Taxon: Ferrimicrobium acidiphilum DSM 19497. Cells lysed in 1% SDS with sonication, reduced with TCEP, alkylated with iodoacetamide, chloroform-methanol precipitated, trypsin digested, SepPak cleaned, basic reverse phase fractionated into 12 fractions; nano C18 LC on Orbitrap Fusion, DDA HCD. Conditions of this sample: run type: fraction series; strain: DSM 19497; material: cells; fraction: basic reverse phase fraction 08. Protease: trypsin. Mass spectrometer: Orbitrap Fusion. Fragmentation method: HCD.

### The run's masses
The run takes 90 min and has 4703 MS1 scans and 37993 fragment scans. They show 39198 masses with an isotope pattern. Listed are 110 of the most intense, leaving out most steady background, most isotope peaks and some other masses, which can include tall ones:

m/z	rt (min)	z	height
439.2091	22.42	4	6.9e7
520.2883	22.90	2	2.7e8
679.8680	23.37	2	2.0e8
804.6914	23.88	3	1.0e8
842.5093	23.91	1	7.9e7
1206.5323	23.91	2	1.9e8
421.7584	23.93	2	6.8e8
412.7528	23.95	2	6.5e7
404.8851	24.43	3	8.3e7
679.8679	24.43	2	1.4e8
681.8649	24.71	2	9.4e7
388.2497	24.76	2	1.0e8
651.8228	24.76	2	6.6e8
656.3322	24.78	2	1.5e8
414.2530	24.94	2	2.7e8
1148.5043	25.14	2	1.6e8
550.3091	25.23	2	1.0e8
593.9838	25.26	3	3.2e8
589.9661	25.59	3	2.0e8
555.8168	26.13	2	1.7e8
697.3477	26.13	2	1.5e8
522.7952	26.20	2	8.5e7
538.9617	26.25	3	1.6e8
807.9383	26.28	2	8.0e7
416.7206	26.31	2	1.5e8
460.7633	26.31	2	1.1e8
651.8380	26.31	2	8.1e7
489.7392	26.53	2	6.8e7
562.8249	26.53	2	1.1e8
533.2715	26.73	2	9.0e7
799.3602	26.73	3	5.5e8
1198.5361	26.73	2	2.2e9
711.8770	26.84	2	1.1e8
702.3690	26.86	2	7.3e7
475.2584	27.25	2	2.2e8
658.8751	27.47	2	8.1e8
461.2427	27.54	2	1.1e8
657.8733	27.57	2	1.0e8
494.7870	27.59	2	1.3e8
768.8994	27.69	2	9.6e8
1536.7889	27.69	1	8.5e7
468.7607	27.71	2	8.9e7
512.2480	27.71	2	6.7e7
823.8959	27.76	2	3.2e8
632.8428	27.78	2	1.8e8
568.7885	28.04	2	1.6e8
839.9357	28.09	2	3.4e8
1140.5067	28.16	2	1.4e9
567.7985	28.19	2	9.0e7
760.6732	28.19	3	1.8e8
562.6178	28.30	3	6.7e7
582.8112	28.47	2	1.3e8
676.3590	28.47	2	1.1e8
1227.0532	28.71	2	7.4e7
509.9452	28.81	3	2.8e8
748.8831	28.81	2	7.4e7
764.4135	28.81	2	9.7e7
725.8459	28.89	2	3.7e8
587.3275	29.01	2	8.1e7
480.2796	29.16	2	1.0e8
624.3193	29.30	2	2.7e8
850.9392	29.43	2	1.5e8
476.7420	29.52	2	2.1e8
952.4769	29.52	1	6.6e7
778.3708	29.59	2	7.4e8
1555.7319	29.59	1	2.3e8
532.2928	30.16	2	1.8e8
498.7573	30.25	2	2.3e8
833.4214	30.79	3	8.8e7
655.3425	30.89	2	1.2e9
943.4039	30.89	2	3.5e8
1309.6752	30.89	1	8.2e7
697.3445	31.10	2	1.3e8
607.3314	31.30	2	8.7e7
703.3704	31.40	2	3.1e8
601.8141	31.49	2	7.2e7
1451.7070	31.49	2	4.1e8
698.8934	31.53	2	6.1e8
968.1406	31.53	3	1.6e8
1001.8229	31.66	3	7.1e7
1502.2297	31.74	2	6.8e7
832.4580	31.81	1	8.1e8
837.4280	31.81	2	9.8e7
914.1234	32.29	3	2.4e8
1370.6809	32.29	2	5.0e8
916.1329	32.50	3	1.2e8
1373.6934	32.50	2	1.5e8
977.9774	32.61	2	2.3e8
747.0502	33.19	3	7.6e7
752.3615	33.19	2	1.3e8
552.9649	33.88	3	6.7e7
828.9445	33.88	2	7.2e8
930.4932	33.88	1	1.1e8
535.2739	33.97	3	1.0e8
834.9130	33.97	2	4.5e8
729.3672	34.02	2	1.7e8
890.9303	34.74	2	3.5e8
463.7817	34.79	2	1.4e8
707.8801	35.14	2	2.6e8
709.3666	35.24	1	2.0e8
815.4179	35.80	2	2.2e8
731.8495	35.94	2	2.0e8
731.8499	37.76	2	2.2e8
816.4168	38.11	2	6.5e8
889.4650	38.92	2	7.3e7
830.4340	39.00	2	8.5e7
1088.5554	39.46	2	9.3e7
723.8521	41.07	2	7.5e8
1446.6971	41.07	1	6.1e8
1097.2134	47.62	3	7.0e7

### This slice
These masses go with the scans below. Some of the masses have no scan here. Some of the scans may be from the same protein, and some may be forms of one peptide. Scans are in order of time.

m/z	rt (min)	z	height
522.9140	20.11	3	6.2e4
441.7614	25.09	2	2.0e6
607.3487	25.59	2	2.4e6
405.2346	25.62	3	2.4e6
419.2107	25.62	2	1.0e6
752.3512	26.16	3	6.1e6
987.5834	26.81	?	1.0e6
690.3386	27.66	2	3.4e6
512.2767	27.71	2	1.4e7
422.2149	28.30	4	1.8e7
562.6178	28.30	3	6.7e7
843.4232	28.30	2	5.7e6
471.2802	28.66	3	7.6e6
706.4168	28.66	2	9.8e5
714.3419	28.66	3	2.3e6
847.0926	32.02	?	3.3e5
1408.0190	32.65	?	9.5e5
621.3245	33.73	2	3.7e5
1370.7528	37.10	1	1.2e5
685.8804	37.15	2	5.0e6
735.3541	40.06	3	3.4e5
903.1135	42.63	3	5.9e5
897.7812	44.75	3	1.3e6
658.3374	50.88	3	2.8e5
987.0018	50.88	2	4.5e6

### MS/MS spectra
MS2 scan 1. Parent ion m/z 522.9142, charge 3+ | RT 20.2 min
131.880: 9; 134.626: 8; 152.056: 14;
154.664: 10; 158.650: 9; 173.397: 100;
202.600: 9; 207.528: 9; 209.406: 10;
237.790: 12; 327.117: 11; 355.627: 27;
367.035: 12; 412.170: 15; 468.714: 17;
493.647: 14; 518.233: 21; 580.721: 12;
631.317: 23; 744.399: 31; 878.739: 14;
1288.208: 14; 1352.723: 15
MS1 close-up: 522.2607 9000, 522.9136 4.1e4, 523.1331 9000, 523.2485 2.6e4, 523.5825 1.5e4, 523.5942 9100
Suggested sequence: HC[Carbamidomethyl]M[Oxidation]AHGILLGNDGR, probability 90%
Identified fragments:
131.880: 9 "none"; 134.626: 8 "none"; 152.056: 14 "none";
154.664: 10 "none"; 158.650: 9 "none"; 173.397: 100 "none";
202.600: 9 "none"; 207.528: 9 "none"; 209.406: 10 "none";
237.790: 12 "none"; 327.117: 11 "b5++"; 355.627: 27 "b6++";
367.035: 12 "none"; 412.170: 15 "b7++"; 468.714: 17 "b8++";
493.647: 14 "none"; 518.233: 21 "y5"; 580.721: 12 "none";
631.317: 23 "y6"; 744.399: 31 "y7"; 878.739: 14 "none";
1288.208: 14 "none"; 1352.723: 15 "none"

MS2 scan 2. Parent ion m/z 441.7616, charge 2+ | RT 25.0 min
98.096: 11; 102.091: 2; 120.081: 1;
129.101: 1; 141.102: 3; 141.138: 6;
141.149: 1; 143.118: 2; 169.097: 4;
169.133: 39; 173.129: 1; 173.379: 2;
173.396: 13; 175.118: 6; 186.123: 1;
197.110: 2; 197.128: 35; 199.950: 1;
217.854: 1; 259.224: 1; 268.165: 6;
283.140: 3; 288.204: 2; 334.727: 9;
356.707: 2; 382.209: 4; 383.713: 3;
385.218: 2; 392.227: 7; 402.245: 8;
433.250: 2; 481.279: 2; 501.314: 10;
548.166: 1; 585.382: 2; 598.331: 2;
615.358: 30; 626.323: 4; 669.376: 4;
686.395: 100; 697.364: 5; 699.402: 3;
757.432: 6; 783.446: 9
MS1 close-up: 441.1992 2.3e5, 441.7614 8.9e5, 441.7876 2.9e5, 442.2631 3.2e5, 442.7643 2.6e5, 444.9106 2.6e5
Suggested sequence: GQPVVAGVR, probability 55%
Identified fragments:
98.096: 11 "none"; 102.091: 2 "none"; 120.081: 1 "none";
129.101: 1 "none"; 141.102: 3 "none"; 141.138: 6 "none";
141.149: 1 "none"; 143.118: 2 "none"; 169.097: 4 "none";
169.133: 39 "none"; 173.129: 1 "none"; 173.379: 2 "none";
173.396: 13 "none"; 175.118: 6 "y1"; 186.123: 1 "none";
197.110: 2 "none"; 197.128: 35 "none"; 199.950: 1 "none";
217.854: 1 "none"; 259.224: 1 "none"; 268.165: 6 "none";
283.140: 3 "b3"; 288.204: 2 "none"; 334.727: 9 "none";
356.707: 2 "none"; 382.209: 4 "b4"; 383.713: 3 "none";
385.218: 2 "y4-NH3"; 392.227: 7 "none"; 402.245: 8 "y4";
433.250: 2 "parent-NH3++"; 481.279: 2 "b5"; 501.314: 10 "y5";
548.166: 1 "none"; 585.382: 2 "none"; 598.331: 2 "none";
615.358: 30 "none"; 626.323: 4 "none"; 669.376: 4 "none";
686.395: 100 "none"; 697.364: 5 "none"; 699.402: 3 "none";
757.432: 6 "none"; 783.446: 9 "none"

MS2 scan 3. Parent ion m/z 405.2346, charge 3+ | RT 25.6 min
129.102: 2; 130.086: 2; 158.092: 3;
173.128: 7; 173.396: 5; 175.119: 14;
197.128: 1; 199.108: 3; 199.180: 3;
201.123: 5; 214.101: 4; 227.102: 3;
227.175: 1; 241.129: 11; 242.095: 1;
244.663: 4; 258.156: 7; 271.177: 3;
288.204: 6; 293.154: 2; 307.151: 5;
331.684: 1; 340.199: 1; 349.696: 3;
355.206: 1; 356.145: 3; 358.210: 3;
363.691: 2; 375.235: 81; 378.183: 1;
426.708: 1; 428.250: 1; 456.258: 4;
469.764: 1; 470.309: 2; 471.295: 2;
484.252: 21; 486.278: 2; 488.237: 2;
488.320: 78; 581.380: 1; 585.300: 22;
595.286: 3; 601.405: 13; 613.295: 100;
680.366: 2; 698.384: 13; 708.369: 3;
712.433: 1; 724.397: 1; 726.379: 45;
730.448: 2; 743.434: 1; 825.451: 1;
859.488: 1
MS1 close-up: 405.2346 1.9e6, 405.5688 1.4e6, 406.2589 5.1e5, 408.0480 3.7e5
Suggested sequence: TRPEEIISIR, probability 99%
Identified fragments:
129.102: 2 "none"; 130.086: 2 "none"; 158.092: 3 "y1-NH3";
173.128: 7 "int(IS-CO)"; 173.396: 5 "none"; 175.119: 14 "y1";
197.128: 1 "none"; 199.108: 3 "int(PE-CO)"; 199.180: 3 "int(II-CO)";
201.123: 5 "int(IS)"; 214.101: 4 "none"; 227.102: 3 "int(PE)";
227.175: 1 "int(II)"; 241.129: 11 "b2-NH3"; 242.095: 1 "none";
244.663: 4 "y4++"; 258.156: 7 "b2"; 271.177: 3 "y2-NH3";
288.204: 6 "y2"; 293.154: 2 "none"; 307.151: 5 "b5++";
331.684: 1 "none"; 340.199: 1 "none"; 349.696: 3 "none";
355.206: 1 "b3"; 356.145: 3 "int(PEE)"; 358.210: 3 "y3-NH3";
363.691: 2 "b6++"; 375.235: 81 "y3"; 378.183: 1 "none";
426.708: 1 "none"; 428.250: 1 "none"; 456.258: 4 "a4";
469.764: 1 "y8-H2O++"; 470.309: 2 "y4-H2O"; 471.295: 2 "y4-NH3";
484.252: 21 "b4"; 486.278: 2 "none"; 488.237: 2 "none";
488.320: 78 "y4"; 581.380: 1 "none"; 585.300: 22 "a5";
595.286: 3 "b5-H2O"; 601.405: 13 "y5"; 613.295: 100 "b5";
680.366: 2 "none"; 698.384: 13 "a6"; 708.369: 3 "b6-H2O";
712.433: 1 "y6-H2O"; 724.397: 1 "none"; 726.379: 45 "b6";
730.448: 2 "y6"; 743.434: 1 "none"; 825.451: 1 "none";
859.488: 1 "y7"

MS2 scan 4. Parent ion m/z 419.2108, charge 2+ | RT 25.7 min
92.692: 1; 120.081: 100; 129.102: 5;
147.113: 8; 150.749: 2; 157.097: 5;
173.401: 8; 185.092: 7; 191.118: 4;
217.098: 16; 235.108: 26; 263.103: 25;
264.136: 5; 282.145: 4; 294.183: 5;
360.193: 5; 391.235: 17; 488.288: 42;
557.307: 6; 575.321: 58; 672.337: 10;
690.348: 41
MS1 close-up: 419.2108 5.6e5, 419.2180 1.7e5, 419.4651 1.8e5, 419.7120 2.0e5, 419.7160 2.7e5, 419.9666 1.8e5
Suggested sequence: FDSPPFK, probability 99%
Identified fragments:
92.692: 1 "none"; 120.081: 100 "immonium F"; 129.102: 5 "y1-H2O";
147.113: 8 "y1"; 150.749: 2 "none"; 157.097: 5 "int(SP-CO)";
173.401: 8 "none"; 185.092: 7 "int(SP)"; 191.118: 4 "none";
217.098: 16 "none"; 235.108: 26 "a2"; 263.103: 25 "b2";
264.136: 5 "int(SPP-H2O)"; 282.145: 4 "int(SPP)"; 294.183: 5 "y2";
360.193: 5 "none"; 391.235: 17 "y3"; 488.288: 42 "y4";
557.307: 6 "y5-H2O"; 575.321: 58 "y5"; 672.337: 10 "y6-H2O";
690.348: 41 "y6"

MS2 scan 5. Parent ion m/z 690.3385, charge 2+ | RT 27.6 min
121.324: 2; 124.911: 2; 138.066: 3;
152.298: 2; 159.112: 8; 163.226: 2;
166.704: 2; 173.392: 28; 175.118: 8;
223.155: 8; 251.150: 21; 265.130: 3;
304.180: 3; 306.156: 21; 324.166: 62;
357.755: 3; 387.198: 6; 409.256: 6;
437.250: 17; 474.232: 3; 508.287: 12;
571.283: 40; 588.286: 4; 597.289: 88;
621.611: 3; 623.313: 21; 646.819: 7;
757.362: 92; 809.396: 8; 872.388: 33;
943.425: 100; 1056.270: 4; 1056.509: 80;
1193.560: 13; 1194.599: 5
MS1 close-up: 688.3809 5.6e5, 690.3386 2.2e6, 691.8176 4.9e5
Suggested sequence: SVHLADWPSPDR, probability 99%
Identified fragments:
121.324: 2 "none"; 124.911: 2 "none"; 138.066: 3 "none";
152.298: 2 "none"; 159.112: 8 "a2"; 163.226: 2 "none";
166.704: 2 "none"; 173.392: 28 "none"; 175.118: 8 "y1";
223.155: 8 "int(HL-CO)"; 251.150: 21 "int(HL)"; 265.130: 3 "none";
304.180: 3 "none"; 306.156: 21 "b3-H2O"; 324.166: 62 "b3";
357.755: 3 "none"; 387.198: 6 "y3"; 409.256: 6 "a4";
437.250: 17 "b4"; 474.232: 3 "y4"; 508.287: 12 "b5";
571.283: 40 "y5"; 588.286: 4 "y10-H2O++"; 597.289: 88 "y10++";
621.611: 3 "none"; 623.313: 21 "b6"; 646.819: 7 "y11++";
757.362: 92 "y6"; 809.396: 8 "b7"; 872.388: 33 "y7";
943.425: 100 "y8"; 1056.270: 4 "none"; 1056.509: 80 "y9";
1193.560: 13 "y10"; 1194.599: 5 "none"

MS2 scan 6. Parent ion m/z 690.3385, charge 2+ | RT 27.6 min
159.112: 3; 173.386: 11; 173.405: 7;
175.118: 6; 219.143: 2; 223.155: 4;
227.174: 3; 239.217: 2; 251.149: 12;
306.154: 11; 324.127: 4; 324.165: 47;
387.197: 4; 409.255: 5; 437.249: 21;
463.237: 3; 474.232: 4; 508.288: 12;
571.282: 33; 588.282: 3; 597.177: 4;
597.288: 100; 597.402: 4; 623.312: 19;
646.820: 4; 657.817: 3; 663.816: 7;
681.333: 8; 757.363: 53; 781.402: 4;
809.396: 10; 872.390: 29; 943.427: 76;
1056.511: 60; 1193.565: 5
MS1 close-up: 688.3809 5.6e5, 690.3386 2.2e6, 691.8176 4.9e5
The same precursor as scan 5 and at about the same time. Shared peaks include scan 5's y5, y6, y7, y8, y9, y10, y10++ and y11++.
Suggested sequence: SVHLADWPSPDR, probability 99%
Identified fragments:
159.112: 3 "a2"; 173.386: 11 "none"; 173.405: 7 "none";
175.118: 6 "y1"; 219.143: 2 "none"; 223.155: 4 "int(HL-CO)";
227.174: 3 "none"; 239.217: 2 "none"; 251.149: 12 "int(HL)";
306.154: 11 "b3-H2O"; 324.127: 4 "none"; 324.165: 47 "b3";
387.197: 4 "y3"; 409.255: 5 "a4"; 437.249: 21 "b4";
463.237: 3 "none"; 474.232: 4 "y4"; 508.288: 12 "b5";
571.282: 33 "y5"; 588.282: 3 "y10-H2O++"; 597.177: 4 "none";
597.288: 100 "y10++"; 597.402: 4 "none"; 623.312: 19 "b6";
646.820: 4 "y11++"; 657.817: 3 "none"; 663.816: 7 "none";
681.333: 8 "parent-H2O++"; 757.363: 53 "y6"; 781.402: 4 "a7";
809.396: 10 "b7"; 872.390: 29 "y7"; 943.427: 76 "y8";
1056.511: 60 "y9"; 1193.565: 5 "y10"

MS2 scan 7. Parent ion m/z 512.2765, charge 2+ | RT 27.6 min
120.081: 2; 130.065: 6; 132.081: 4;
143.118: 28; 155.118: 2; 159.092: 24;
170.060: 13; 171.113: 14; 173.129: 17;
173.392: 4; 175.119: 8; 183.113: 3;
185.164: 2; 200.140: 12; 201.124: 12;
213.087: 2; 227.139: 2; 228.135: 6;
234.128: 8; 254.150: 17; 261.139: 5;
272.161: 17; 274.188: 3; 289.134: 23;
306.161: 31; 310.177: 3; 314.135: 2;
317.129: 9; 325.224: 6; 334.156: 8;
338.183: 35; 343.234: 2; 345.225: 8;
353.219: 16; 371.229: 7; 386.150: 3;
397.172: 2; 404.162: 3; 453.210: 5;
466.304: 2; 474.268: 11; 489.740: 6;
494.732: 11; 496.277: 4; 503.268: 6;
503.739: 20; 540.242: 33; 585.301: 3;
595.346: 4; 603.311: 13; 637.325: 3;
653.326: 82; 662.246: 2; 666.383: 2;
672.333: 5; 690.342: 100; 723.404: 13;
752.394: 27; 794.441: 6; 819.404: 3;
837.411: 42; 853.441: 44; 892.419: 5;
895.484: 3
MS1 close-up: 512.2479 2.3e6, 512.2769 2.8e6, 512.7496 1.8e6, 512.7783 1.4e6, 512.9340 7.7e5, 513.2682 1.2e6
Suggested sequence: GITVISDYR, probability 99%
Identified fragments:
120.081: 2 "none"; 130.065: 6 "none"; 132.081: 4 "none";
143.118: 28 "a2"; 155.118: 2 "none"; 159.092: 24 "none";
170.060: 13 "none"; 171.113: 14 "b2"; 173.129: 17 "int(TV-CO)";
173.392: 4 "none"; 175.119: 8 "y1"; 183.113: 3 "int(TV-H2O)";
185.164: 2 "none"; 200.140: 12 "none"; 201.124: 12 "int(TV)";
213.087: 2 "none"; 227.139: 2 "none"; 228.135: 6 "none";
234.128: 8 "none"; 254.150: 17 "b3-H2O"; 261.139: 5 "none";
272.161: 17 "b3"; 274.188: 3 "none"; 289.134: 23 "none";
306.161: 31 "none"; 310.177: 3 "none"; 314.135: 2 "none";
317.129: 9 "none"; 325.224: 6 "none"; 334.156: 8 "none";
338.183: 35 "y2"; 343.234: 2 "a4"; 345.225: 8 "none";
353.219: 16 "b4-H2O"; 371.229: 7 "b4"; 386.150: 3 "none";
397.172: 2 "none"; 404.162: 3 "none"; 453.210: 5 "y3";
466.304: 2 "b5-H2O"; 474.268: 11 "none"; 489.740: 6 "none";
494.732: 11 "none"; 496.277: 4 "none"; 503.268: 6 "parent-H2O++";
503.739: 20 "none"; 540.242: 33 "y4"; 585.301: 3 "none";
595.346: 4 "none"; 603.311: 13 "none"; 637.325: 3 "none";
653.326: 82 "y5"; 662.246: 2 "none"; 666.383: 2 "none";
672.333: 5 "none"; 690.342: 100 "none"; 723.404: 13 "none";
752.394: 27 "y6"; 794.441: 6 "none"; 819.404: 3 "none";
837.411: 42 "none"; 853.441: 44 "y7"; 892.419: 5 "none";
895.484: 3 "none"
Likely also present: WFSEEAVR, charge 2, m/z 512.25; its peaks: y2 274.188 | b2 334.156 | y3 345.225 | y4 474.268 | y5 603.311 | y6 690.342 | y7 837.411

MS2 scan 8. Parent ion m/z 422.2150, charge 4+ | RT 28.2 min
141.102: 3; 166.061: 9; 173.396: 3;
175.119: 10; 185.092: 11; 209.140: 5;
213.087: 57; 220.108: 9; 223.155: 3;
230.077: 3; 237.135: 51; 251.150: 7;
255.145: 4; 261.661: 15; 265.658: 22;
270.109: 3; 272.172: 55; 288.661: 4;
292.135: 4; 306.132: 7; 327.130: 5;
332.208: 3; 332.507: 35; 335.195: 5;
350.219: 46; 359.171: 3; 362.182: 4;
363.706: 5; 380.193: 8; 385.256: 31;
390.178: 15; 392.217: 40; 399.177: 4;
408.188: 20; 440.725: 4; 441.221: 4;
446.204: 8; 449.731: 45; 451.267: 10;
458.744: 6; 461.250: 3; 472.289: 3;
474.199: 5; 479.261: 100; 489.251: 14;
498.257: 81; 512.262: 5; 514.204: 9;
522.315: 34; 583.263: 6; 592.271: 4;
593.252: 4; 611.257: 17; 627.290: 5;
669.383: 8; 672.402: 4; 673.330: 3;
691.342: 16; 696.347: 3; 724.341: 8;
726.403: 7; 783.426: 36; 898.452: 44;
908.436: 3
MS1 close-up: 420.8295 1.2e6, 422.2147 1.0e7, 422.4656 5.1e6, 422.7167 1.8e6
Suggested sequence: VHLEPDPDGGFHIPR, probability 99%
Identified fragments:
141.102: 3 "none"; 166.061: 9 "none"; 173.396: 3 "none";
175.119: 10 "y1"; 185.092: 11 "int(PD-CO)"; 209.140: 5 "a2";
213.087: 57 "int(PD)"; 220.108: 9 "none"; 223.155: 3 "int(HL-CO)";
230.077: 3 "int(DGG)"; 237.135: 51 "b2"; 251.150: 7 "int(HL)";
255.145: 4 "y2-NH3"; 261.661: 15 "y4++"; 265.658: 22 "none";
270.109: 3 "int(PDG)"; 272.172: 55 "y2"; 288.661: 4 "b5++";
292.135: 4 "none"; 306.132: 7 "none"; 327.130: 5 "int(PDGG)";
332.208: 3 "b3-H2O"; 332.507: 35 "y9+++"; 335.195: 5 "y5++";
350.219: 46 "b3"; 359.171: 3 "none"; 362.182: 4 "int(HLE-H2O)";
363.706: 5 "y6++"; 380.193: 8 "int(HLE)"; 385.256: 31 "y3";
390.178: 15 "none"; 392.217: 40 "y7++"; 399.177: 4 "int(GGFH)";
408.188: 20 "none"; 440.725: 4 "y8-H2O++"; 441.221: 4 "y8-NH3++";
446.204: 8 "none"; 449.731: 45 "y8++"; 451.267: 10 "a4";
458.744: 6 "none"; 461.250: 3 "b4-H2O"; 472.289: 3 "none";
474.199: 5 "int(PDGGF)"; 479.261: 100 "b4"; 489.251: 14 "y9-H2O++";
498.257: 81 "y9++"; 512.262: 5 "none"; 514.204: 9 "none";
522.315: 34 "y4"; 583.263: 6 "none"; 592.271: 4 "none";
593.252: 4 "none"; 611.257: 17 "int(PDGGFH)"; 627.290: 5 "none";
669.383: 8 "y5"; 672.402: 4 "none"; 673.330: 3 "b6-H2O";
691.342: 16 "b6"; 696.347: 3 "none"; 724.341: 8 "none";
726.403: 7 "y6"; 783.426: 36 "y7"; 898.452: 44 "y8";
908.436: 3 "none"

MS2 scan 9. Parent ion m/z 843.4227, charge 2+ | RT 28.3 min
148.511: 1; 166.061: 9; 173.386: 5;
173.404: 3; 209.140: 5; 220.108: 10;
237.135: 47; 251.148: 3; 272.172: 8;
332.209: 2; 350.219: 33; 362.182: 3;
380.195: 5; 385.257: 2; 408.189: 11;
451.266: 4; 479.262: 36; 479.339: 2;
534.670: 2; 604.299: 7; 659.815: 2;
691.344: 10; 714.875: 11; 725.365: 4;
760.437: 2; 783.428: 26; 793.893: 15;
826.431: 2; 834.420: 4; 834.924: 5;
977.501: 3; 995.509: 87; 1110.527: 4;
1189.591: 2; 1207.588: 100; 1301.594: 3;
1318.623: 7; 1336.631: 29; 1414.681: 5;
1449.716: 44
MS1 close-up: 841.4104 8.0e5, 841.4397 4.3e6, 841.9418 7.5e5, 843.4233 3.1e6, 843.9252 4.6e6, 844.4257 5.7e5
The same neutral mass as scan 8, at another charge and at about the same time. Shared peaks include scan 8's b2, b3, b4, b6, y2, y3 and y7.
Suggested sequence: VHLEPDPDGGFHIPR, probability 99%
Identified fragments:
148.511: 1 "none"; 166.061: 9 "none"; 173.386: 5 "none";
173.404: 3 "none"; 209.140: 5 "a2"; 220.108: 10 "none";
237.135: 47 "b2"; 251.148: 3 "none"; 272.172: 8 "y2";
332.209: 2 "b3-H2O"; 350.219: 33 "b3"; 362.182: 3 "int(HLE-H2O)";
380.195: 5 "int(HLE)"; 385.257: 2 "y3"; 408.189: 11 "none";
451.266: 4 "a4"; 479.262: 36 "b4"; 479.339: 2 "none";
534.670: 2 "none"; 604.299: 7 "y11++"; 659.815: 2 "y12-H2O++";
691.344: 10 "b6"; 714.875: 11 "none"; 725.365: 4 "y13++";
760.437: 2 "none"; 783.428: 26 "y7"; 793.893: 15 "y14++";
826.431: 2 "none"; 834.420: 4 "parent-H2O++"; 834.924: 5 "parent-H2O++ 13C";
977.501: 3 "y9-H2O"; 995.509: 87 "y9"; 1110.527: 4 "y10";
1189.591: 2 "none"; 1207.588: 100 "y11"; 1301.594: 3 "b12";
1318.623: 7 "y12-H2O"; 1336.631: 29 "y12"; 1414.681: 5 "b13";
1449.716: 44 "y13"

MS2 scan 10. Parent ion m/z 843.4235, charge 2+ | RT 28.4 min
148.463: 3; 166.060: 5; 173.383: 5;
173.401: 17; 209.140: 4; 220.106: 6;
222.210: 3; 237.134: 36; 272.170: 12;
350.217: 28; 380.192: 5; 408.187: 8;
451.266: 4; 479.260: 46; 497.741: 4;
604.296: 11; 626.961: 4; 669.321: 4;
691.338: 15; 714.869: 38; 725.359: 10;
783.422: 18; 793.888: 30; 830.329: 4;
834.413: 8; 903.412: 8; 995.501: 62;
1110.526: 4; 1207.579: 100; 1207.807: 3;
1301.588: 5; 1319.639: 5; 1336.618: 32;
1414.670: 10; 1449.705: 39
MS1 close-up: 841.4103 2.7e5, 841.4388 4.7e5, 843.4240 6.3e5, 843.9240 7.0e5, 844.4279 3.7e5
Same neutral mass as scan 8, in a different charge state and at about the same time. The peaks in common include that scan's b2, b3, b4, b6, y2 and y7.
Suggested sequence: VHLEPDPDGGFHIPR, probability 99%
Identified fragments:
148.463: 3 "none"; 166.060: 5 "none"; 173.383: 5 "none";
173.401: 17 "none"; 209.140: 4 "a2"; 220.106: 6 "none";
222.210: 3 "none"; 237.134: 36 "b2"; 272.170: 12 "y2";
350.217: 28 "b3"; 380.192: 5 "int(HLE)"; 408.187: 8 "none";
451.266: 4 "a4"; 479.260: 46 "b4"; 497.741: 4 "none";
604.296: 11 "y11++"; 626.961: 4 "none"; 669.321: 4 "none";
691.338: 15 "b6"; 714.869: 38 "none"; 725.359: 10 "y13++";
783.422: 18 "y7"; 793.888: 30 "y14++"; 830.329: 4 "none";
834.413: 8 "parent-H2O++"; 903.412: 8 "b8"; 995.501: 62 "y9";
1110.526: 4 "y10"; 1207.579: 100 "y11"; 1207.807: 3 "none";
1301.588: 5 "b12"; 1319.639: 5 "none"; 1336.618: 32 "y12";
1414.670: 10 "b13"; 1449.705: 39 "y13"

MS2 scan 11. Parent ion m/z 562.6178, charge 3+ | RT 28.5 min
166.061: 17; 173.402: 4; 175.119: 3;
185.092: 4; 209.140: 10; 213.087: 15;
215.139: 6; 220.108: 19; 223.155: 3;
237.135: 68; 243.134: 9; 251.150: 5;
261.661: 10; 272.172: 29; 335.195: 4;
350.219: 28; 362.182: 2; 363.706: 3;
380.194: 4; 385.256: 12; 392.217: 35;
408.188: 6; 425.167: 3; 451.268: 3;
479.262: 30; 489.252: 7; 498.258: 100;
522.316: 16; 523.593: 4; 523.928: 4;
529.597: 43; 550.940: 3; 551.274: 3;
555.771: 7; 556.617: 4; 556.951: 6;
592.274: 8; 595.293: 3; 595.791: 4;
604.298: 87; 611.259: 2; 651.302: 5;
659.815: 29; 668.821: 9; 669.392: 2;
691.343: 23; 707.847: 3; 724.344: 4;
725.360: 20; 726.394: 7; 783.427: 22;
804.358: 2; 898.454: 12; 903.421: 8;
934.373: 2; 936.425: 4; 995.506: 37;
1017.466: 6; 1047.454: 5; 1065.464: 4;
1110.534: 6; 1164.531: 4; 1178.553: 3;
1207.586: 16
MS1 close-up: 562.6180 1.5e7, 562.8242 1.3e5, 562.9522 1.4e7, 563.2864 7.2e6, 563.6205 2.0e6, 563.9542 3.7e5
The same neutral mass as scan 8, at another charge and at about the same time. The peaks in common include that scan's y4, y4++, y5++, y6++, y7, y7++, y8 and y9++.
Suggested sequence: VHLEPDPDGGFHIPR, probability 99%
Identified fragments:
166.061: 17 "none"; 173.402: 4 "none"; 175.119: 3 "y1";
185.092: 4 "int(PD-CO)"; 209.140: 10 "a2"; 213.087: 15 "int(PD)";
215.139: 6 "int(LE-CO)"; 220.108: 19 "none"; 223.155: 3 "int(HL-CO)";
237.135: 68 "b2"; 243.134: 9 "int(LE)"; 251.150: 5 "int(HL)";
261.661: 10 "y4++"; 272.172: 29 "y2"; 335.195: 4 "y5++";
350.219: 28 "b3"; 362.182: 2 "int(HLE-H2O)"; 363.706: 3 "y6++";
380.194: 4 "int(HLE)"; 385.256: 12 "y3"; 392.217: 35 "y7++";
408.188: 6 "none"; 425.167: 3 "int(PDPD)"; 451.268: 3 "a4";
479.262: 30 "b4"; 489.252: 7 "y9-H2O++"; 498.258: 100 "y9++";
522.316: 16 "y4"; 523.593: 4 "none"; 523.928: 4 "none";
529.597: 43 "y14+++"; 550.940: 3 "none"; 551.274: 3 "none";
555.771: 7 "y10++"; 556.617: 4 "parent-H2O+++"; 556.951: 6 "parent-H2O+++ 13C";
592.274: 8 "none"; 595.293: 3 "y11-H2O++"; 595.791: 4 "y11-H2O++ 13C";
604.298: 87 "y11++"; 611.259: 2 "int(PDGGFH)"; 651.302: 5 "b12++";
659.815: 29 "y12-H2O++"; 668.821: 9 "y12++"; 669.392: 2 "none";
691.343: 23 "b6"; 707.847: 3 "b13++"; 724.344: 4 "none";
725.360: 20 "y13++"; 726.394: 7 "none"; 783.427: 22 "y7";
804.358: 2 "none"; 898.454: 12 "y8"; 903.421: 8 "b8";
934.373: 2 "none"; 936.425: 4 "none"; 995.506: 37 "y9";
1017.466: 6 "b10"; 1047.454: 5 "none"; 1065.464: 4 "none";
1110.534: 6 "y10"; 1164.531: 4 "b11"; 1178.553: 3 "none";
1207.586: 16 "y11"

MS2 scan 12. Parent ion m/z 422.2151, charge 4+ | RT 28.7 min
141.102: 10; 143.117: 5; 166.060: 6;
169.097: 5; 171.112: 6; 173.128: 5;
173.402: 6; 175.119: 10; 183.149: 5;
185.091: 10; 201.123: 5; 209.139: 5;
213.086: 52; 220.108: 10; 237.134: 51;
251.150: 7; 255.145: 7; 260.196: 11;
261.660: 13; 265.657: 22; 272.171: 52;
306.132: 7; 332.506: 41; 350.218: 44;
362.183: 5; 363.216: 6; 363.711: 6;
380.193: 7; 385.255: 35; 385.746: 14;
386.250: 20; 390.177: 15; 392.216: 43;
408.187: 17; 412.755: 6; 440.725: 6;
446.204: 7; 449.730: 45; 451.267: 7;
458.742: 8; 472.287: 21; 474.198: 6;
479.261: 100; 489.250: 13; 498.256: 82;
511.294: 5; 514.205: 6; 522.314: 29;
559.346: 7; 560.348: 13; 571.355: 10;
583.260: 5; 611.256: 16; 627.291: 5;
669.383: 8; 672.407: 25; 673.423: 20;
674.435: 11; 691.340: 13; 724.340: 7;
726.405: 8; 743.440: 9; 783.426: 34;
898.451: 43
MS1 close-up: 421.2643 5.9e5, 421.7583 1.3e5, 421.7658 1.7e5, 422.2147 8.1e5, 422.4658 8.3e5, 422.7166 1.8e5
Same neutral mass as scan 11, in a different charge state and at about the same time. Shared peaks include that scan's y2, y3, y4, y4++, y7, y7++, y8 and y9++.
Suggested sequence: VHLEPDPDGGFHIPR, probability 99%
Identified fragments:
141.102: 10 "none"; 143.117: 5 "none"; 166.060: 6 "none";
169.097: 5 "none"; 171.112: 6 "none"; 173.128: 5 "none";
173.402: 6 "none"; 175.119: 10 "y1"; 183.149: 5 "none";
185.091: 10 "int(PD-CO)"; 201.123: 5 "none"; 209.139: 5 "a2";
213.086: 52 "int(PD)"; 220.108: 10 "none"; 237.134: 51 "b2";
251.150: 7 "int(HL)"; 255.145: 7 "y2-NH3"; 260.196: 11 "none";
261.660: 13 "y4++"; 265.657: 22 "none"; 272.171: 52 "y2";
306.132: 7 "none"; 332.506: 41 "y9+++"; 350.218: 44 "b3";
362.183: 5 "int(HLE-H2O)"; 363.216: 6 "none"; 363.711: 6 "none";
380.193: 7 "int(HLE)"; 385.255: 35 "y3"; 385.746: 14 "none";
386.250: 20 "none"; 390.177: 15 "none"; 392.216: 43 "y7++";
408.187: 17 "none"; 412.755: 6 "none"; 440.725: 6 "y8-H2O++";
446.204: 7 "none"; 449.730: 45 "y8++"; 451.267: 7 "a4";
458.742: 8 "none"; 472.287: 21 "none"; 474.198: 6 "int(PDGGF)";
479.261: 100 "b4"; 489.250: 13 "y9-H2O++"; 498.256: 82 "y9++";
511.294: 5 "none"; 514.205: 6 "none"; 522.314: 29 "y4";
559.346: 7 "none"; 560.348: 13 "none"; 571.355: 10 "none";
583.260: 5 "none"; 611.256: 16 "int(PDGGFH)"; 627.291: 5 "none";
669.383: 8 "y5"; 672.407: 25 "none"; 673.423: 20 "none";
674.435: 11 "none"; 691.340: 13 "b6"; 724.340: 7 "none";
726.405: 8 "y6"; 743.440: 9 "none"; 783.426: 34 "y7";
898.451: 43 "y8"

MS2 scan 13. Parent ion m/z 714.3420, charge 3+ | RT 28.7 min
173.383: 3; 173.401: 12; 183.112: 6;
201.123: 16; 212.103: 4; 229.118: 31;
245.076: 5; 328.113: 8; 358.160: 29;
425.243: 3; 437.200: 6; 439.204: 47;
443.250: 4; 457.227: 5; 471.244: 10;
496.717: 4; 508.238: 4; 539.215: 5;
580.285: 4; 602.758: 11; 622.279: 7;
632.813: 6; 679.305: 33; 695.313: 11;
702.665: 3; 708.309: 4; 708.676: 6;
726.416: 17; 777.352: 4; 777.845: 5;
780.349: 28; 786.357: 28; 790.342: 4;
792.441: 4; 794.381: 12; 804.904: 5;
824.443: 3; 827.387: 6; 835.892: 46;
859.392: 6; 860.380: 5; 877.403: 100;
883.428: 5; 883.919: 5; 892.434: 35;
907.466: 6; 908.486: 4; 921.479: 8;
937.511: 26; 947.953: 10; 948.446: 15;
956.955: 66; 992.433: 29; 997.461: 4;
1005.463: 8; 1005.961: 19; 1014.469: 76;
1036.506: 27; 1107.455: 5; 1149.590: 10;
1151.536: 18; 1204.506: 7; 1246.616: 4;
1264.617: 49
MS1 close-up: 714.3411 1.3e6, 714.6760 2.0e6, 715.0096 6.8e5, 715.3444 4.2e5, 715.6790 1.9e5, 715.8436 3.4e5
Suggested sequence: IDELVRPNPDDPTGNAMMR, probability 99%
Identified fragments:
173.383: 3 "none"; 173.401: 12 "none"; 183.112: 6 "none";
201.123: 16 "a2"; 212.103: 4 "int(PN)"; 229.118: 31 "b2";
245.076: 5 "int(DE)"; 328.113: 8 "int(PDD)"; 358.160: 29 "b3";
425.243: 3 "none"; 437.200: 6 "y3"; 439.204: 47 "y8++";
443.250: 4 "a4"; 457.227: 5 "int(DELV)"; 471.244: 10 "b4";
496.717: 4 "y9++"; 508.238: 4 "y4"; 539.215: 5 "none";
580.285: 4 "none"; 602.758: 11 "y11++"; 622.279: 7 "y5";
632.813: 6 "b11++"; 679.305: 33 "y6"; 695.313: 11 "none";
702.665: 3 "none"; 708.309: 4 "y13++"; 708.676: 6 "none";
726.416: 17 "b6"; 777.352: 4 "y14-H2O++"; 777.845: 5 "y14-NH3++";
780.349: 28 "y7"; 786.357: 28 "y14++"; 790.342: 4 "none";
792.441: 4 "none"; 794.381: 12 "none"; 804.904: 5 "none";
824.443: 3 "none"; 827.387: 6 "none"; 835.892: 46 "y15++";
859.392: 6 "y8-H2O"; 860.380: 5 "y8-NH3"; 877.403: 100 "y8";
883.428: 5 "y16-H2O++"; 883.919: 5 "y16-NH3++"; 892.434: 35 "y16++";
907.466: 6 "none"; 908.486: 4 "none"; 921.479: 8 "none";
937.511: 26 "b8"; 947.953: 10 "y17-H2O++"; 948.446: 15 "y17-NH3++";
956.955: 66 "y17++"; 992.433: 29 "y9"; 997.461: 4 "none";
1005.463: 8 "y18-H2O++"; 1005.961: 19 "y18-NH3++"; 1014.469: 76 "y18++";
1036.506: 27 "none"; 1107.455: 5 "y10"; 1149.590: 10 "b10";
1151.536: 18 "none"; 1204.506: 7 "y11"; 1246.616: 4 "b11-H2O";
1264.617: 49 "b11"

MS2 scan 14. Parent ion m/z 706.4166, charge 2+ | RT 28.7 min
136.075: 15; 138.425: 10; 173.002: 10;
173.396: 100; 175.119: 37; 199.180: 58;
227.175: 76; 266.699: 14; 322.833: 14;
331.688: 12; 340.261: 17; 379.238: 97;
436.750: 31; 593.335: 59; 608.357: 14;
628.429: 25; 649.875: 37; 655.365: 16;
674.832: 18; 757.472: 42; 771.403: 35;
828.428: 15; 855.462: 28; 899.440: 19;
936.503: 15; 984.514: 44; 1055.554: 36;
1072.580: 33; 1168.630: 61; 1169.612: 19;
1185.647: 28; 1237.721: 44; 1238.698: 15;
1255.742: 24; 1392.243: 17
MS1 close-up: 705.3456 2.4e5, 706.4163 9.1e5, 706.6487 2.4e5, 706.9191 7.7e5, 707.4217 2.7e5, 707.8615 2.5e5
Suggested sequence: IIIAEDEAIIRR, probability 99%
Identified fragments:
136.075: 15 "none"; 138.425: 10 "none"; 173.002: 10 "none";
173.396: 100 "none"; 175.119: 37 "y1"; 199.180: 58 "a2";
227.175: 76 "b2"; 266.699: 14 "none"; 322.833: 14 "none";
331.688: 12 "none"; 340.261: 17 "b3"; 379.238: 97 "y6++";
436.750: 31 "y7++"; 593.335: 59 "y10++"; 608.357: 14 "none";
628.429: 25 "y5"; 649.875: 37 "y11++"; 655.365: 16 "b6";
674.832: 18 "none"; 757.472: 42 "y6"; 771.403: 35 "none";
828.428: 15 "none"; 855.462: 28 "b8"; 899.440: 19 "none";
936.503: 15 "none"; 984.514: 44 "y8-NH3"; 1055.554: 36 "y9-NH3";
1072.580: 33 "y9"; 1168.630: 61 "y10-NH3"; 1169.612: 19 "none";
1185.647: 28 "y10"; 1237.721: 44 "b11"; 1238.698: 15 "none";
1255.742: 24 "none"; 1392.243: 17 "none"

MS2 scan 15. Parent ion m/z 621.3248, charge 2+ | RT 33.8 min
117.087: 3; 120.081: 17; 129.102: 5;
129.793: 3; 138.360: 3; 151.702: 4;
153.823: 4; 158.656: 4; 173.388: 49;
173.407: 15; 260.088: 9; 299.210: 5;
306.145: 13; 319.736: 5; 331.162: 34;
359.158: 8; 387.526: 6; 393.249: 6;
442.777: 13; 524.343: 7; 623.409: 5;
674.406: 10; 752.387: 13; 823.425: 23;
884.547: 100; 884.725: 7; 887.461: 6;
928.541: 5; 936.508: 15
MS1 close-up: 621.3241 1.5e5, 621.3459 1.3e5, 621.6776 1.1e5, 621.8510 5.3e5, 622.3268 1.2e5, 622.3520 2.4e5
Suggested sequence: TGFLATEQ[Deamidated]FVK, probability 85%
Identified fragments:
117.087: 3 "none"; 120.081: 17 "immonium F"; 129.102: 5 "y1-H2O";
129.793: 3 "none"; 138.360: 3 "none"; 151.702: 4 "none";
153.823: 4 "none"; 158.656: 4 "none"; 173.388: 49 "none";
173.407: 15 "none"; 260.088: 9 "none"; 299.210: 5 "none";
306.145: 13 "b3"; 319.736: 5 "none"; 331.162: 34 "none";
359.158: 8 "none"; 387.526: 6 "none"; 393.249: 6 "y3";
442.777: 13 "none"; 524.343: 7 "none"; 623.409: 5 "none";
674.406: 10 "none"; 752.387: 13 "y6"; 823.425: 23 "y7";
884.547: 100 "none"; 884.725: 7 "none"; 887.461: 6 "none";
928.541: 5 "none"; 936.508: 15 "y8"

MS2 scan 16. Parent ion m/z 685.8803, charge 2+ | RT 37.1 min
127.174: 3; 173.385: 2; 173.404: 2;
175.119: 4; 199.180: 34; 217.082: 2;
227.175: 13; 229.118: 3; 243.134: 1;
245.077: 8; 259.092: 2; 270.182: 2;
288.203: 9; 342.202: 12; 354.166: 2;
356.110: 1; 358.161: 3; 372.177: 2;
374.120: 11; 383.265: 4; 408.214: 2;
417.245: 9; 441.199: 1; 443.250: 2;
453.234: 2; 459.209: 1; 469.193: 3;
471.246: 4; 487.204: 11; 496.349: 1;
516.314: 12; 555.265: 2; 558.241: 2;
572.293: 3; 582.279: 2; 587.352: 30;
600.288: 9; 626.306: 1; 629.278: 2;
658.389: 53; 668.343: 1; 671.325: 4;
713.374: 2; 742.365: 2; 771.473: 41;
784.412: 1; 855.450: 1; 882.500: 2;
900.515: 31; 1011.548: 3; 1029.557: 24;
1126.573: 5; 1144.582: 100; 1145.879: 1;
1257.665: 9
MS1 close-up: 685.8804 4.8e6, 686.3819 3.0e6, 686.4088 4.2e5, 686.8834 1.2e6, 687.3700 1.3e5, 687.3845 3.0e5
Suggested sequence: LLDEELAAVELR, probability 99%
Identified fragments:
127.174: 3 "none"; 173.385: 2 "none"; 173.404: 2 "none";
175.119: 4 "y1"; 199.180: 34 "a2"; 217.082: 2 "int(DE-CO)";
227.175: 13 "b2"; 229.118: 3 "int(LD)"; 243.134: 1 "int(EL)";
245.077: 8 "int(DE)"; 259.092: 2 "int(EE)"; 270.182: 2 "none";
288.203: 9 "y2"; 342.202: 12 "b3"; 354.166: 2 "int(EEL-H2O)";
356.110: 1 "int(DEE-H2O)"; 358.161: 3 "int(LDE)"; 372.177: 2 "int(EEL)";
374.120: 11 "int(DEE)"; 383.265: 4 "none"; 408.214: 2 "none";
417.245: 9 "y3"; 441.199: 1 "none"; 443.250: 2 "a4";
453.234: 2 "b4-H2O"; 459.209: 1 "none"; 469.193: 3 "none";
471.246: 4 "b4"; 487.204: 11 "int(LDEE)"; 496.349: 1 "none";
516.314: 12 "y4"; 555.265: 2 "none"; 558.241: 2 "none";
572.293: 3 "a5"; 582.279: 2 "b5-H2O"; 587.352: 30 "y5";
600.288: 9 "b5"; 626.306: 1 "none"; 629.278: 2 "none";
658.389: 53 "y6"; 668.343: 1 "none"; 671.325: 4 "none";
713.374: 2 "b6"; 742.365: 2 "none"; 771.473: 41 "y7";
784.412: 1 "b7"; 855.450: 1 "b8"; 882.500: 2 "y8-H2O";
900.515: 31 "y8"; 1011.548: 3 "y9-H2O"; 1029.557: 24 "y9";
1126.573: 5 "y10-H2O"; 1144.582: 100 "y10"; 1145.879: 1 "none";
1257.665: 9 "y11"

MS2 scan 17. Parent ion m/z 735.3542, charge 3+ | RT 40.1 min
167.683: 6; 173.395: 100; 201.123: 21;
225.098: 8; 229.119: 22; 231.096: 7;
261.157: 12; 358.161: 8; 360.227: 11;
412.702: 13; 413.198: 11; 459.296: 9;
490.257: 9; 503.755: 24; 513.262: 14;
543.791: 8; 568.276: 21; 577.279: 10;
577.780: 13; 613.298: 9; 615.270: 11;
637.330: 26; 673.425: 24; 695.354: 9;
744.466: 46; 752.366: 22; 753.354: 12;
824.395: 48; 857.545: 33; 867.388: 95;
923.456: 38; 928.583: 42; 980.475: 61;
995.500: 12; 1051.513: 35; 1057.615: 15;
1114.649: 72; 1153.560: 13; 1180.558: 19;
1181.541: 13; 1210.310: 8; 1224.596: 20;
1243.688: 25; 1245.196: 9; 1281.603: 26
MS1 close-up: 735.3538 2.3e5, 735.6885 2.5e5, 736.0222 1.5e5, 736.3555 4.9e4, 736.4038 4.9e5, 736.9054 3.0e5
Suggested sequence: SHQLTQEVTEALDN[Deamidated]FDLSR, probability 99%
Identified fragments:
167.683: 6 "none"; 173.395: 100 "none"; 201.123: 21 "int(VT)";
225.098: 8 "b2"; 229.119: 22 "int(EV)"; 231.096: 7 "none";
261.157: 12 "none"; 358.161: 8 "none"; 360.227: 11 "none";
412.702: 13 "b7++"; 413.198: 11 "none"; 459.296: 9 "none";
490.257: 9 "y4"; 503.755: 24 "b9-H2O++"; 513.262: 14 "none";
543.791: 8 "none"; 568.276: 21 "b10-H2O++"; 577.279: 10 "b10++";
577.780: 13 "b10++ 13C"; 613.298: 9 "none"; 615.270: 11 "none";
637.330: 26 "y5"; 673.425: 24 "none"; 695.354: 9 "b6";
744.466: 46 "none"; 752.366: 22 "y6"; 753.354: 12 "none";
824.395: 48 "b7"; 857.545: 33 "none"; 867.388: 95 "y7";
923.456: 38 "b8"; 928.583: 42 "none"; 980.475: 61 "y8";
995.500: 12 "none"; 1051.513: 35 "y9"; 1057.615: 15 "none";
1114.649: 72 "none"; 1153.560: 13 "b10"; 1180.558: 19 "y10";
1181.541: 13 "none"; 1210.310: 8 "none"; 1224.596: 20 "b11";
1243.688: 25 "none"; 1245.196: 9 "none"; 1281.603: 26 "y11"

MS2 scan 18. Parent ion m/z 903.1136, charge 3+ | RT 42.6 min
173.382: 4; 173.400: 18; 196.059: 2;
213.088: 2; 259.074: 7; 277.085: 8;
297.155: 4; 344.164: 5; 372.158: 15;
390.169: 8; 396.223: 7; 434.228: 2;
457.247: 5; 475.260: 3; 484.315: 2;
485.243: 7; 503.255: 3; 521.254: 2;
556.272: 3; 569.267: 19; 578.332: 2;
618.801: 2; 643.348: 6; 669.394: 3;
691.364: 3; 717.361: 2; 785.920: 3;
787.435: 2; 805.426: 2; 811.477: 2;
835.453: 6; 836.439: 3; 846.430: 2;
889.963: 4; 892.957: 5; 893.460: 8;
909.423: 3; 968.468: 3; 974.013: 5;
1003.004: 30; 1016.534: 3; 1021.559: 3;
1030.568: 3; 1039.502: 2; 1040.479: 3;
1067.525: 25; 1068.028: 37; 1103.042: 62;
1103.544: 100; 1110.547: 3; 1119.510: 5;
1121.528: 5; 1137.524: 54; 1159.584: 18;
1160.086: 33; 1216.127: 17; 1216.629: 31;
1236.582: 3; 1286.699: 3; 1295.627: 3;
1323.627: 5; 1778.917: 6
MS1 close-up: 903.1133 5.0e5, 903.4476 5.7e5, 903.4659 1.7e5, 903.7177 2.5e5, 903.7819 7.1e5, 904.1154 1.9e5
Suggested sequence: EM[Oxidation]LIAEGYDVVADLGRGDEALEAVR, probability 90%
Identified fragments:
173.382: 4 "none"; 173.400: 18 "none"; 196.059: 2 "none";
213.088: 2 "b2-CH4SO"; 259.074: 7 "b2-H2O"; 277.085: 8 "b2";
297.155: 4 "none"; 344.164: 5 "none"; 372.158: 15 "b3-H2O";
390.169: 8 "b3"; 396.223: 7 "none"; 434.228: 2 "none";
457.247: 5 "y4-NH3"; 475.260: 3 "a4"; 484.315: 2 "none";
485.243: 7 "b4-H2O"; 503.255: 3 "b4"; 521.254: 2 "none";
556.272: 3 "b5-H2O"; 569.267: 19 "none"; 578.332: 2 "none";
618.801: 2 "none"; 643.348: 6 "y12++"; 669.394: 3 "none";
691.364: 3 "none"; 717.361: 2 "none"; 785.920: 3 "y15++";
787.435: 2 "y7"; 805.426: 2 "none"; 811.477: 2 "none";
835.453: 6 "y16++"; 836.439: 3 "none"; 846.430: 2 "none";
889.963: 4 "none"; 892.957: 5 "y17++"; 893.460: 8 "y17++ 13C";
909.423: 3 "none"; 968.468: 3 "none"; 974.013: 5 "none";
1003.004: 30 "y19++"; 1016.534: 3 "none"; 1021.559: 3 "none";
1030.568: 3 "none"; 1039.502: 2 "none"; 1040.479: 3 "none";
1067.525: 25 "y20++"; 1068.028: 37 "y20++ 13C"; 1103.042: 62 "y21++";
1103.544: 100 "y21++ 13C"; 1110.547: 3 "none"; 1119.510: 5 "b10-H2O";
1121.528: 5 "none"; 1137.524: 54 "b10"; 1159.584: 18 "y22++";
1160.086: 33 "y22++ 13C"; 1216.127: 17 "y23++"; 1216.629: 31 "y23++ 13C";
1236.582: 3 "b11"; 1286.699: 3 "none"; 1295.627: 3 "none";
1323.627: 5 "none"; 1778.917: 6 "none"

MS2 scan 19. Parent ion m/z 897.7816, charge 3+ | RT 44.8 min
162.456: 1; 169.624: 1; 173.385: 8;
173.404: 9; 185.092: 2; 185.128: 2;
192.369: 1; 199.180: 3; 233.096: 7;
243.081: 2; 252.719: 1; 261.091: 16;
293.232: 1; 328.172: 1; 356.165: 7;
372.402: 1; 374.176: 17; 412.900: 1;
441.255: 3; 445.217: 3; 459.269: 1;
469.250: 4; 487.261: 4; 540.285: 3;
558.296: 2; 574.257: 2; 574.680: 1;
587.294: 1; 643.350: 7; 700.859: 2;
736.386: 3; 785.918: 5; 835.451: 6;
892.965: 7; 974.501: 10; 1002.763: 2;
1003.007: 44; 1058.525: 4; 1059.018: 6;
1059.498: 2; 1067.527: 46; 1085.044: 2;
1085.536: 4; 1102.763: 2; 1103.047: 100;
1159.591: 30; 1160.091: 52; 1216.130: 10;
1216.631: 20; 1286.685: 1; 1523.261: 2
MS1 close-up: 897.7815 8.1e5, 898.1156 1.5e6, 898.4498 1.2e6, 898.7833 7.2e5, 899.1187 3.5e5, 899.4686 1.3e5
Compared with scan 18, the neutral mass is about 16.00 Da lighter. Recurring here: scan 18's y15++, y16++, y17++, y19++, y20++, y21++, y22++ and y23++. Shifted by that mass: scan 18's b2 to 261.091, b3 to 374.176, b4 to 487.261.
Suggested sequence: EMLIAEGYDVVADLGRGDEALEAVR, probability 99%
Identified fragments:
162.456: 1 "none"; 169.624: 1 "none"; 173.385: 8 "none";
173.404: 9 "none"; 185.092: 2 "none"; 185.128: 2 "int(IA)";
192.369: 1 "none"; 199.180: 3 "none"; 233.096: 7 "a2";
243.081: 2 "b2-H2O"; 252.719: 1 "none"; 261.091: 16 "b2";
293.232: 1 "none"; 328.172: 1 "none"; 356.165: 7 "b3-H2O";
372.402: 1 "none"; 374.176: 17 "b3"; 412.900: 1 "none";
441.255: 3 "none"; 445.217: 3 "none"; 459.269: 1 "a4";
469.250: 4 "b4-H2O"; 487.261: 4 "b4"; 540.285: 3 "b5-H2O";
558.296: 2 "b5"; 574.257: 2 "none"; 574.680: 1 "none";
587.294: 1 "none"; 643.350: 7 "y12++"; 700.859: 2 "y13++";
736.386: 3 "y14++"; 785.918: 5 "y15++"; 835.451: 6 "y16++";
892.965: 7 "y17++"; 974.501: 10 "y18++"; 1002.763: 2 "none";
1003.007: 44 "y19++"; 1058.525: 4 "y20-H2O++"; 1059.018: 6 "y20-NH3++";
1059.498: 2 "none"; 1067.527: 46 "y20++"; 1085.044: 2 "none";
1085.536: 4 "none"; 1102.763: 2 "none"; 1103.047: 100 "y21++";
1159.591: 30 "y22++"; 1160.091: 52 "y22++ 13C"; 1216.130: 10 "y23++";
1216.631: 20 "y23++ 13C"; 1286.685: 1 "none"; 1523.261: 2 "none"

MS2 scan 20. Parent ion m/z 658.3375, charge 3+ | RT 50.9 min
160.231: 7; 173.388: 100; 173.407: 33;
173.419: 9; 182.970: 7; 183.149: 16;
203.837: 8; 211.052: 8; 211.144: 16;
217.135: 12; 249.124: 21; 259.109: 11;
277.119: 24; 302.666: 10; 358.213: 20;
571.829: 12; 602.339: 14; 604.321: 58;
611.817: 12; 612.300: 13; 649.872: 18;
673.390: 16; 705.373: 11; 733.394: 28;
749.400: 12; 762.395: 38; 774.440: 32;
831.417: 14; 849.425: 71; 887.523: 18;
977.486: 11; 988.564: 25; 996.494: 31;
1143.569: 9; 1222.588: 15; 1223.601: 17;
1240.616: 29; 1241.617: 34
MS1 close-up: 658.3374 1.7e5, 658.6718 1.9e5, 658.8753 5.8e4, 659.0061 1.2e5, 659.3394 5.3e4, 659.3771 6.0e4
Suggested sequence: EFVPLFPFFSGTPNAFR, probability 99%
Identified fragments:
160.231: 7 "none"; 173.388: 100 "none"; 173.407: 33 "none";
173.419: 9 "none"; 182.970: 7 "none"; 183.149: 16 "int(PL-CO)";
203.837: 8 "none"; 211.052: 8 "none"; 211.144: 16 "int(PL)";
217.135: 12 "none"; 249.124: 21 "a2"; 259.109: 11 "b2-H2O";
277.119: 24 "b2"; 302.666: 10 "y5++"; 358.213: 20 "int(PLF)";
571.829: 12 "none"; 602.339: 14 "int(PLFPF)"; 604.321: 58 "y5";
611.817: 12 "none"; 612.300: 13 "y11-NH3++"; 649.872: 18 "none";
673.390: 16 "none"; 705.373: 11 "y6"; 733.394: 28 "b6";
749.400: 12 "int(PLFPFF)"; 762.395: 38 "y7"; 774.440: 32 "none";
831.417: 14 "y8-H2O"; 849.425: 71 "y8"; 887.523: 18 "none";
977.486: 11 "none"; 988.564: 25 "none"; 996.494: 31 "y9";
1143.569: 9 "y10"; 1222.588: 15 "y11-H2O"; 1223.601: 17 "y11-NH3";
1240.616: 29 "y11"; 1241.617: 34 "y11 13C"

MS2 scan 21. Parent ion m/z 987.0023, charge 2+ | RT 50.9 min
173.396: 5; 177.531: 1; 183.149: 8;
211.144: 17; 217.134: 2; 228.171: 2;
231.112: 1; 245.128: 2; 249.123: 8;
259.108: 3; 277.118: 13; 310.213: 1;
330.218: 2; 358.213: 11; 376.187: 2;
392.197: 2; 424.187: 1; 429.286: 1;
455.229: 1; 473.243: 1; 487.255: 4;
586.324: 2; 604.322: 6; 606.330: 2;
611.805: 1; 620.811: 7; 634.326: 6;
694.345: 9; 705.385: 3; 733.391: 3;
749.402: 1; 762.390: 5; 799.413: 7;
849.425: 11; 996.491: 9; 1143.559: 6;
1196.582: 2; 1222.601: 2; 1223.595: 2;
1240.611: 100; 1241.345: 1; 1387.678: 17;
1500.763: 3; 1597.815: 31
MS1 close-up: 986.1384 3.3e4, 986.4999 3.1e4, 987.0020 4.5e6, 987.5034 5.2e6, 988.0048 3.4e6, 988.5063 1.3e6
Same neutral mass as scan 20, in a different charge state and at about the same time. Recurring here: that scan's b2, b6, y5, y7, y8, y9, y10 and y11.
Suggested sequence: EFVPLFPFFSGTPNAFR, probability 99%
Identified fragments:
173.396: 5 "none"; 177.531: 1 "none"; 183.149: 8 "int(PL-CO)";
211.144: 17 "int(PL)"; 217.134: 2 "int(FP-CO)"; 228.171: 2 "none";
231.112: 1 "none"; 245.128: 2 "int(FP)"; 249.123: 8 "a2";
259.108: 3 "b2-H2O"; 277.118: 13 "b2"; 310.213: 1 "int(VPL)";
330.218: 2 "none"; 358.213: 11 "int(PLF)"; 376.187: 2 "b3";
392.197: 2 "int(FPF)"; 424.187: 1 "none"; 429.286: 1 "none";
455.229: 1 "b4-H2O"; 473.243: 1 "b4"; 487.255: 4 "none";
586.324: 2 "b5"; 604.322: 6 "y5"; 606.330: 2 "none";
611.805: 1 "y11-H2O++"; 620.811: 7 "y11++"; 634.326: 6 "none";
694.345: 9 "y12++"; 705.385: 3 "none"; 733.391: 3 "b6";
749.402: 1 "int(PLFPFF)"; 762.390: 5 "y7"; 799.413: 7 "y14++";
849.425: 11 "y8"; 996.491: 9 "y9"; 1143.559: 6 "y10";
1196.582: 2 "none"; 1222.601: 2 "y11-H2O"; 1223.595: 2 "y11-NH3";
1240.611: 100 "y11"; 1241.345: 1 "none"; 1387.678: 17 "y12";
1500.763: 3 "y13"; 1597.815: 31 "y14"

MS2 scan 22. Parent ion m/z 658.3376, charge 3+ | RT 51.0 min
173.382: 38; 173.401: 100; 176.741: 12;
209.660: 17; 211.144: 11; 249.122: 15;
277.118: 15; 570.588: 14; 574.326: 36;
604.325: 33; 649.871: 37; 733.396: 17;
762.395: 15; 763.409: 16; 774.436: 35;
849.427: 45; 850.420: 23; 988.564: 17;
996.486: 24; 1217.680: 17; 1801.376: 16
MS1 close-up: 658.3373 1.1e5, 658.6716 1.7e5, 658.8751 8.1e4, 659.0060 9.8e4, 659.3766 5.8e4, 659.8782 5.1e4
The same precursor as scan 20 and at about the same time. Recurring here: that scan's b2, b6, y5, y7, y8 and y9.
Suggested sequence: EFVPLFPFFSGTPNAFR, probability 90%
Identified fragments:
173.382: 38 "none"; 173.401: 100 "none"; 176.741: 12 "none";
209.660: 17 "none"; 211.144: 11 "none"; 249.122: 15 "a2";
277.118: 15 "b2"; 570.588: 14 "none"; 574.326: 36 "none";
604.325: 33 "y5"; 649.871: 37 "none"; 733.396: 17 "b6";
762.395: 15 "y7"; 763.409: 16 "none"; 774.436: 35 "none";
849.427: 45 "y8"; 850.420: 23 "none"; 988.564: 17 "none";
996.486: 24 "y9"; 1217.680: 17 "none"; 1801.376: 16 "none"

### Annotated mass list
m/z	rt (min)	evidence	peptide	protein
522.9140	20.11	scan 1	HC[Carbamidomethyl]M[Oxidation]AHGILLGNDGR	ileS
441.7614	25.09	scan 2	GQPVVAGVR (uncertain)	ileS, if the peptide is right
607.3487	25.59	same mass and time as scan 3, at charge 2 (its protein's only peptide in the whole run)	TRPEEIISIR	iphP1 (rests on one peptide)
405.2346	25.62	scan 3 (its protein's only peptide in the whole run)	TRPEEIISIR	iphP1 (rests on one peptide)
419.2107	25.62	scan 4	FDSPPFK	ileS
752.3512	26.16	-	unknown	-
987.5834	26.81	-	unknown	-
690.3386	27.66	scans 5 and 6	SVHLADWPSPDR	ileS
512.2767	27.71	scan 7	GITVISDYR	Ycf48-like protein (A0A0D8FZ06)
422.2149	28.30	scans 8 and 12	VHLEPDPDGGFHIPR	osmC
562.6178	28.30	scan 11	VHLEPDPDGGFHIPR	osmC
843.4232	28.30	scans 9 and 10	VHLEPDPDGGFHIPR	osmC
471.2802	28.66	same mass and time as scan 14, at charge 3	IIIAEDEAIIRR	pdtaR
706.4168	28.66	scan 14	IIIAEDEAIIRR	pdtaR
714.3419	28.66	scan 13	IDELVRPNPDDPTGNAMMR	ileS
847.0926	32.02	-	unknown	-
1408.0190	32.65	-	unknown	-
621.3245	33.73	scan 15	TGFLATEQ[Deamidated]FVK	Ycf48-like protein (A0A0D8FZ06)
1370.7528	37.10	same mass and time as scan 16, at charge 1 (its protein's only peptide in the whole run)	LLDEELAAVELR	proA (rests on one peptide)
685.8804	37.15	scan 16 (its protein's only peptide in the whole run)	LLDEELAAVELR	proA (rests on one peptide)
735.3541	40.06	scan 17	SHQLTQEVTEALDN[Deamidated]FDLSR	ileS
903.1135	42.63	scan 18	EM[Oxidation]LIAEGYDVVADLGRGDEALEAVR	pdtaR
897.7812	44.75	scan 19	EMLIAEGYDVVADLGRGDEALEAVR	pdtaR
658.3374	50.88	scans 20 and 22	EFVPLFPFFSGTPNAFR	ileS
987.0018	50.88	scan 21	EFVPLFPFFSGTPNAFR	ileS

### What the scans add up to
- Scans 1, 4, 5, 6, 13, 17, 20, 21 and 22: 6 peptides of Isoleucine--tRNA ligase (ileS, A0A0D8FWJ5). These scans cover residues 313-329, 523-541, 602-622, 715-733 and 809-820 of its 1070 residues. Scan 2 may belong here too.
- Scans 7 and 15: 2 peptides of Ycf48-like protein (FEAC_01790, A0A0D8FZ06). These scans cover residues 151-159 and 412-422 of its 446 residues.
- Scans 14, 18 and 19: 2 peptides of Putative transcriptional regulatory protein pdtaR (pdtaR, A0A0D8FS13). These scans cover residues 5-16 and 20-44 of its 201 residues.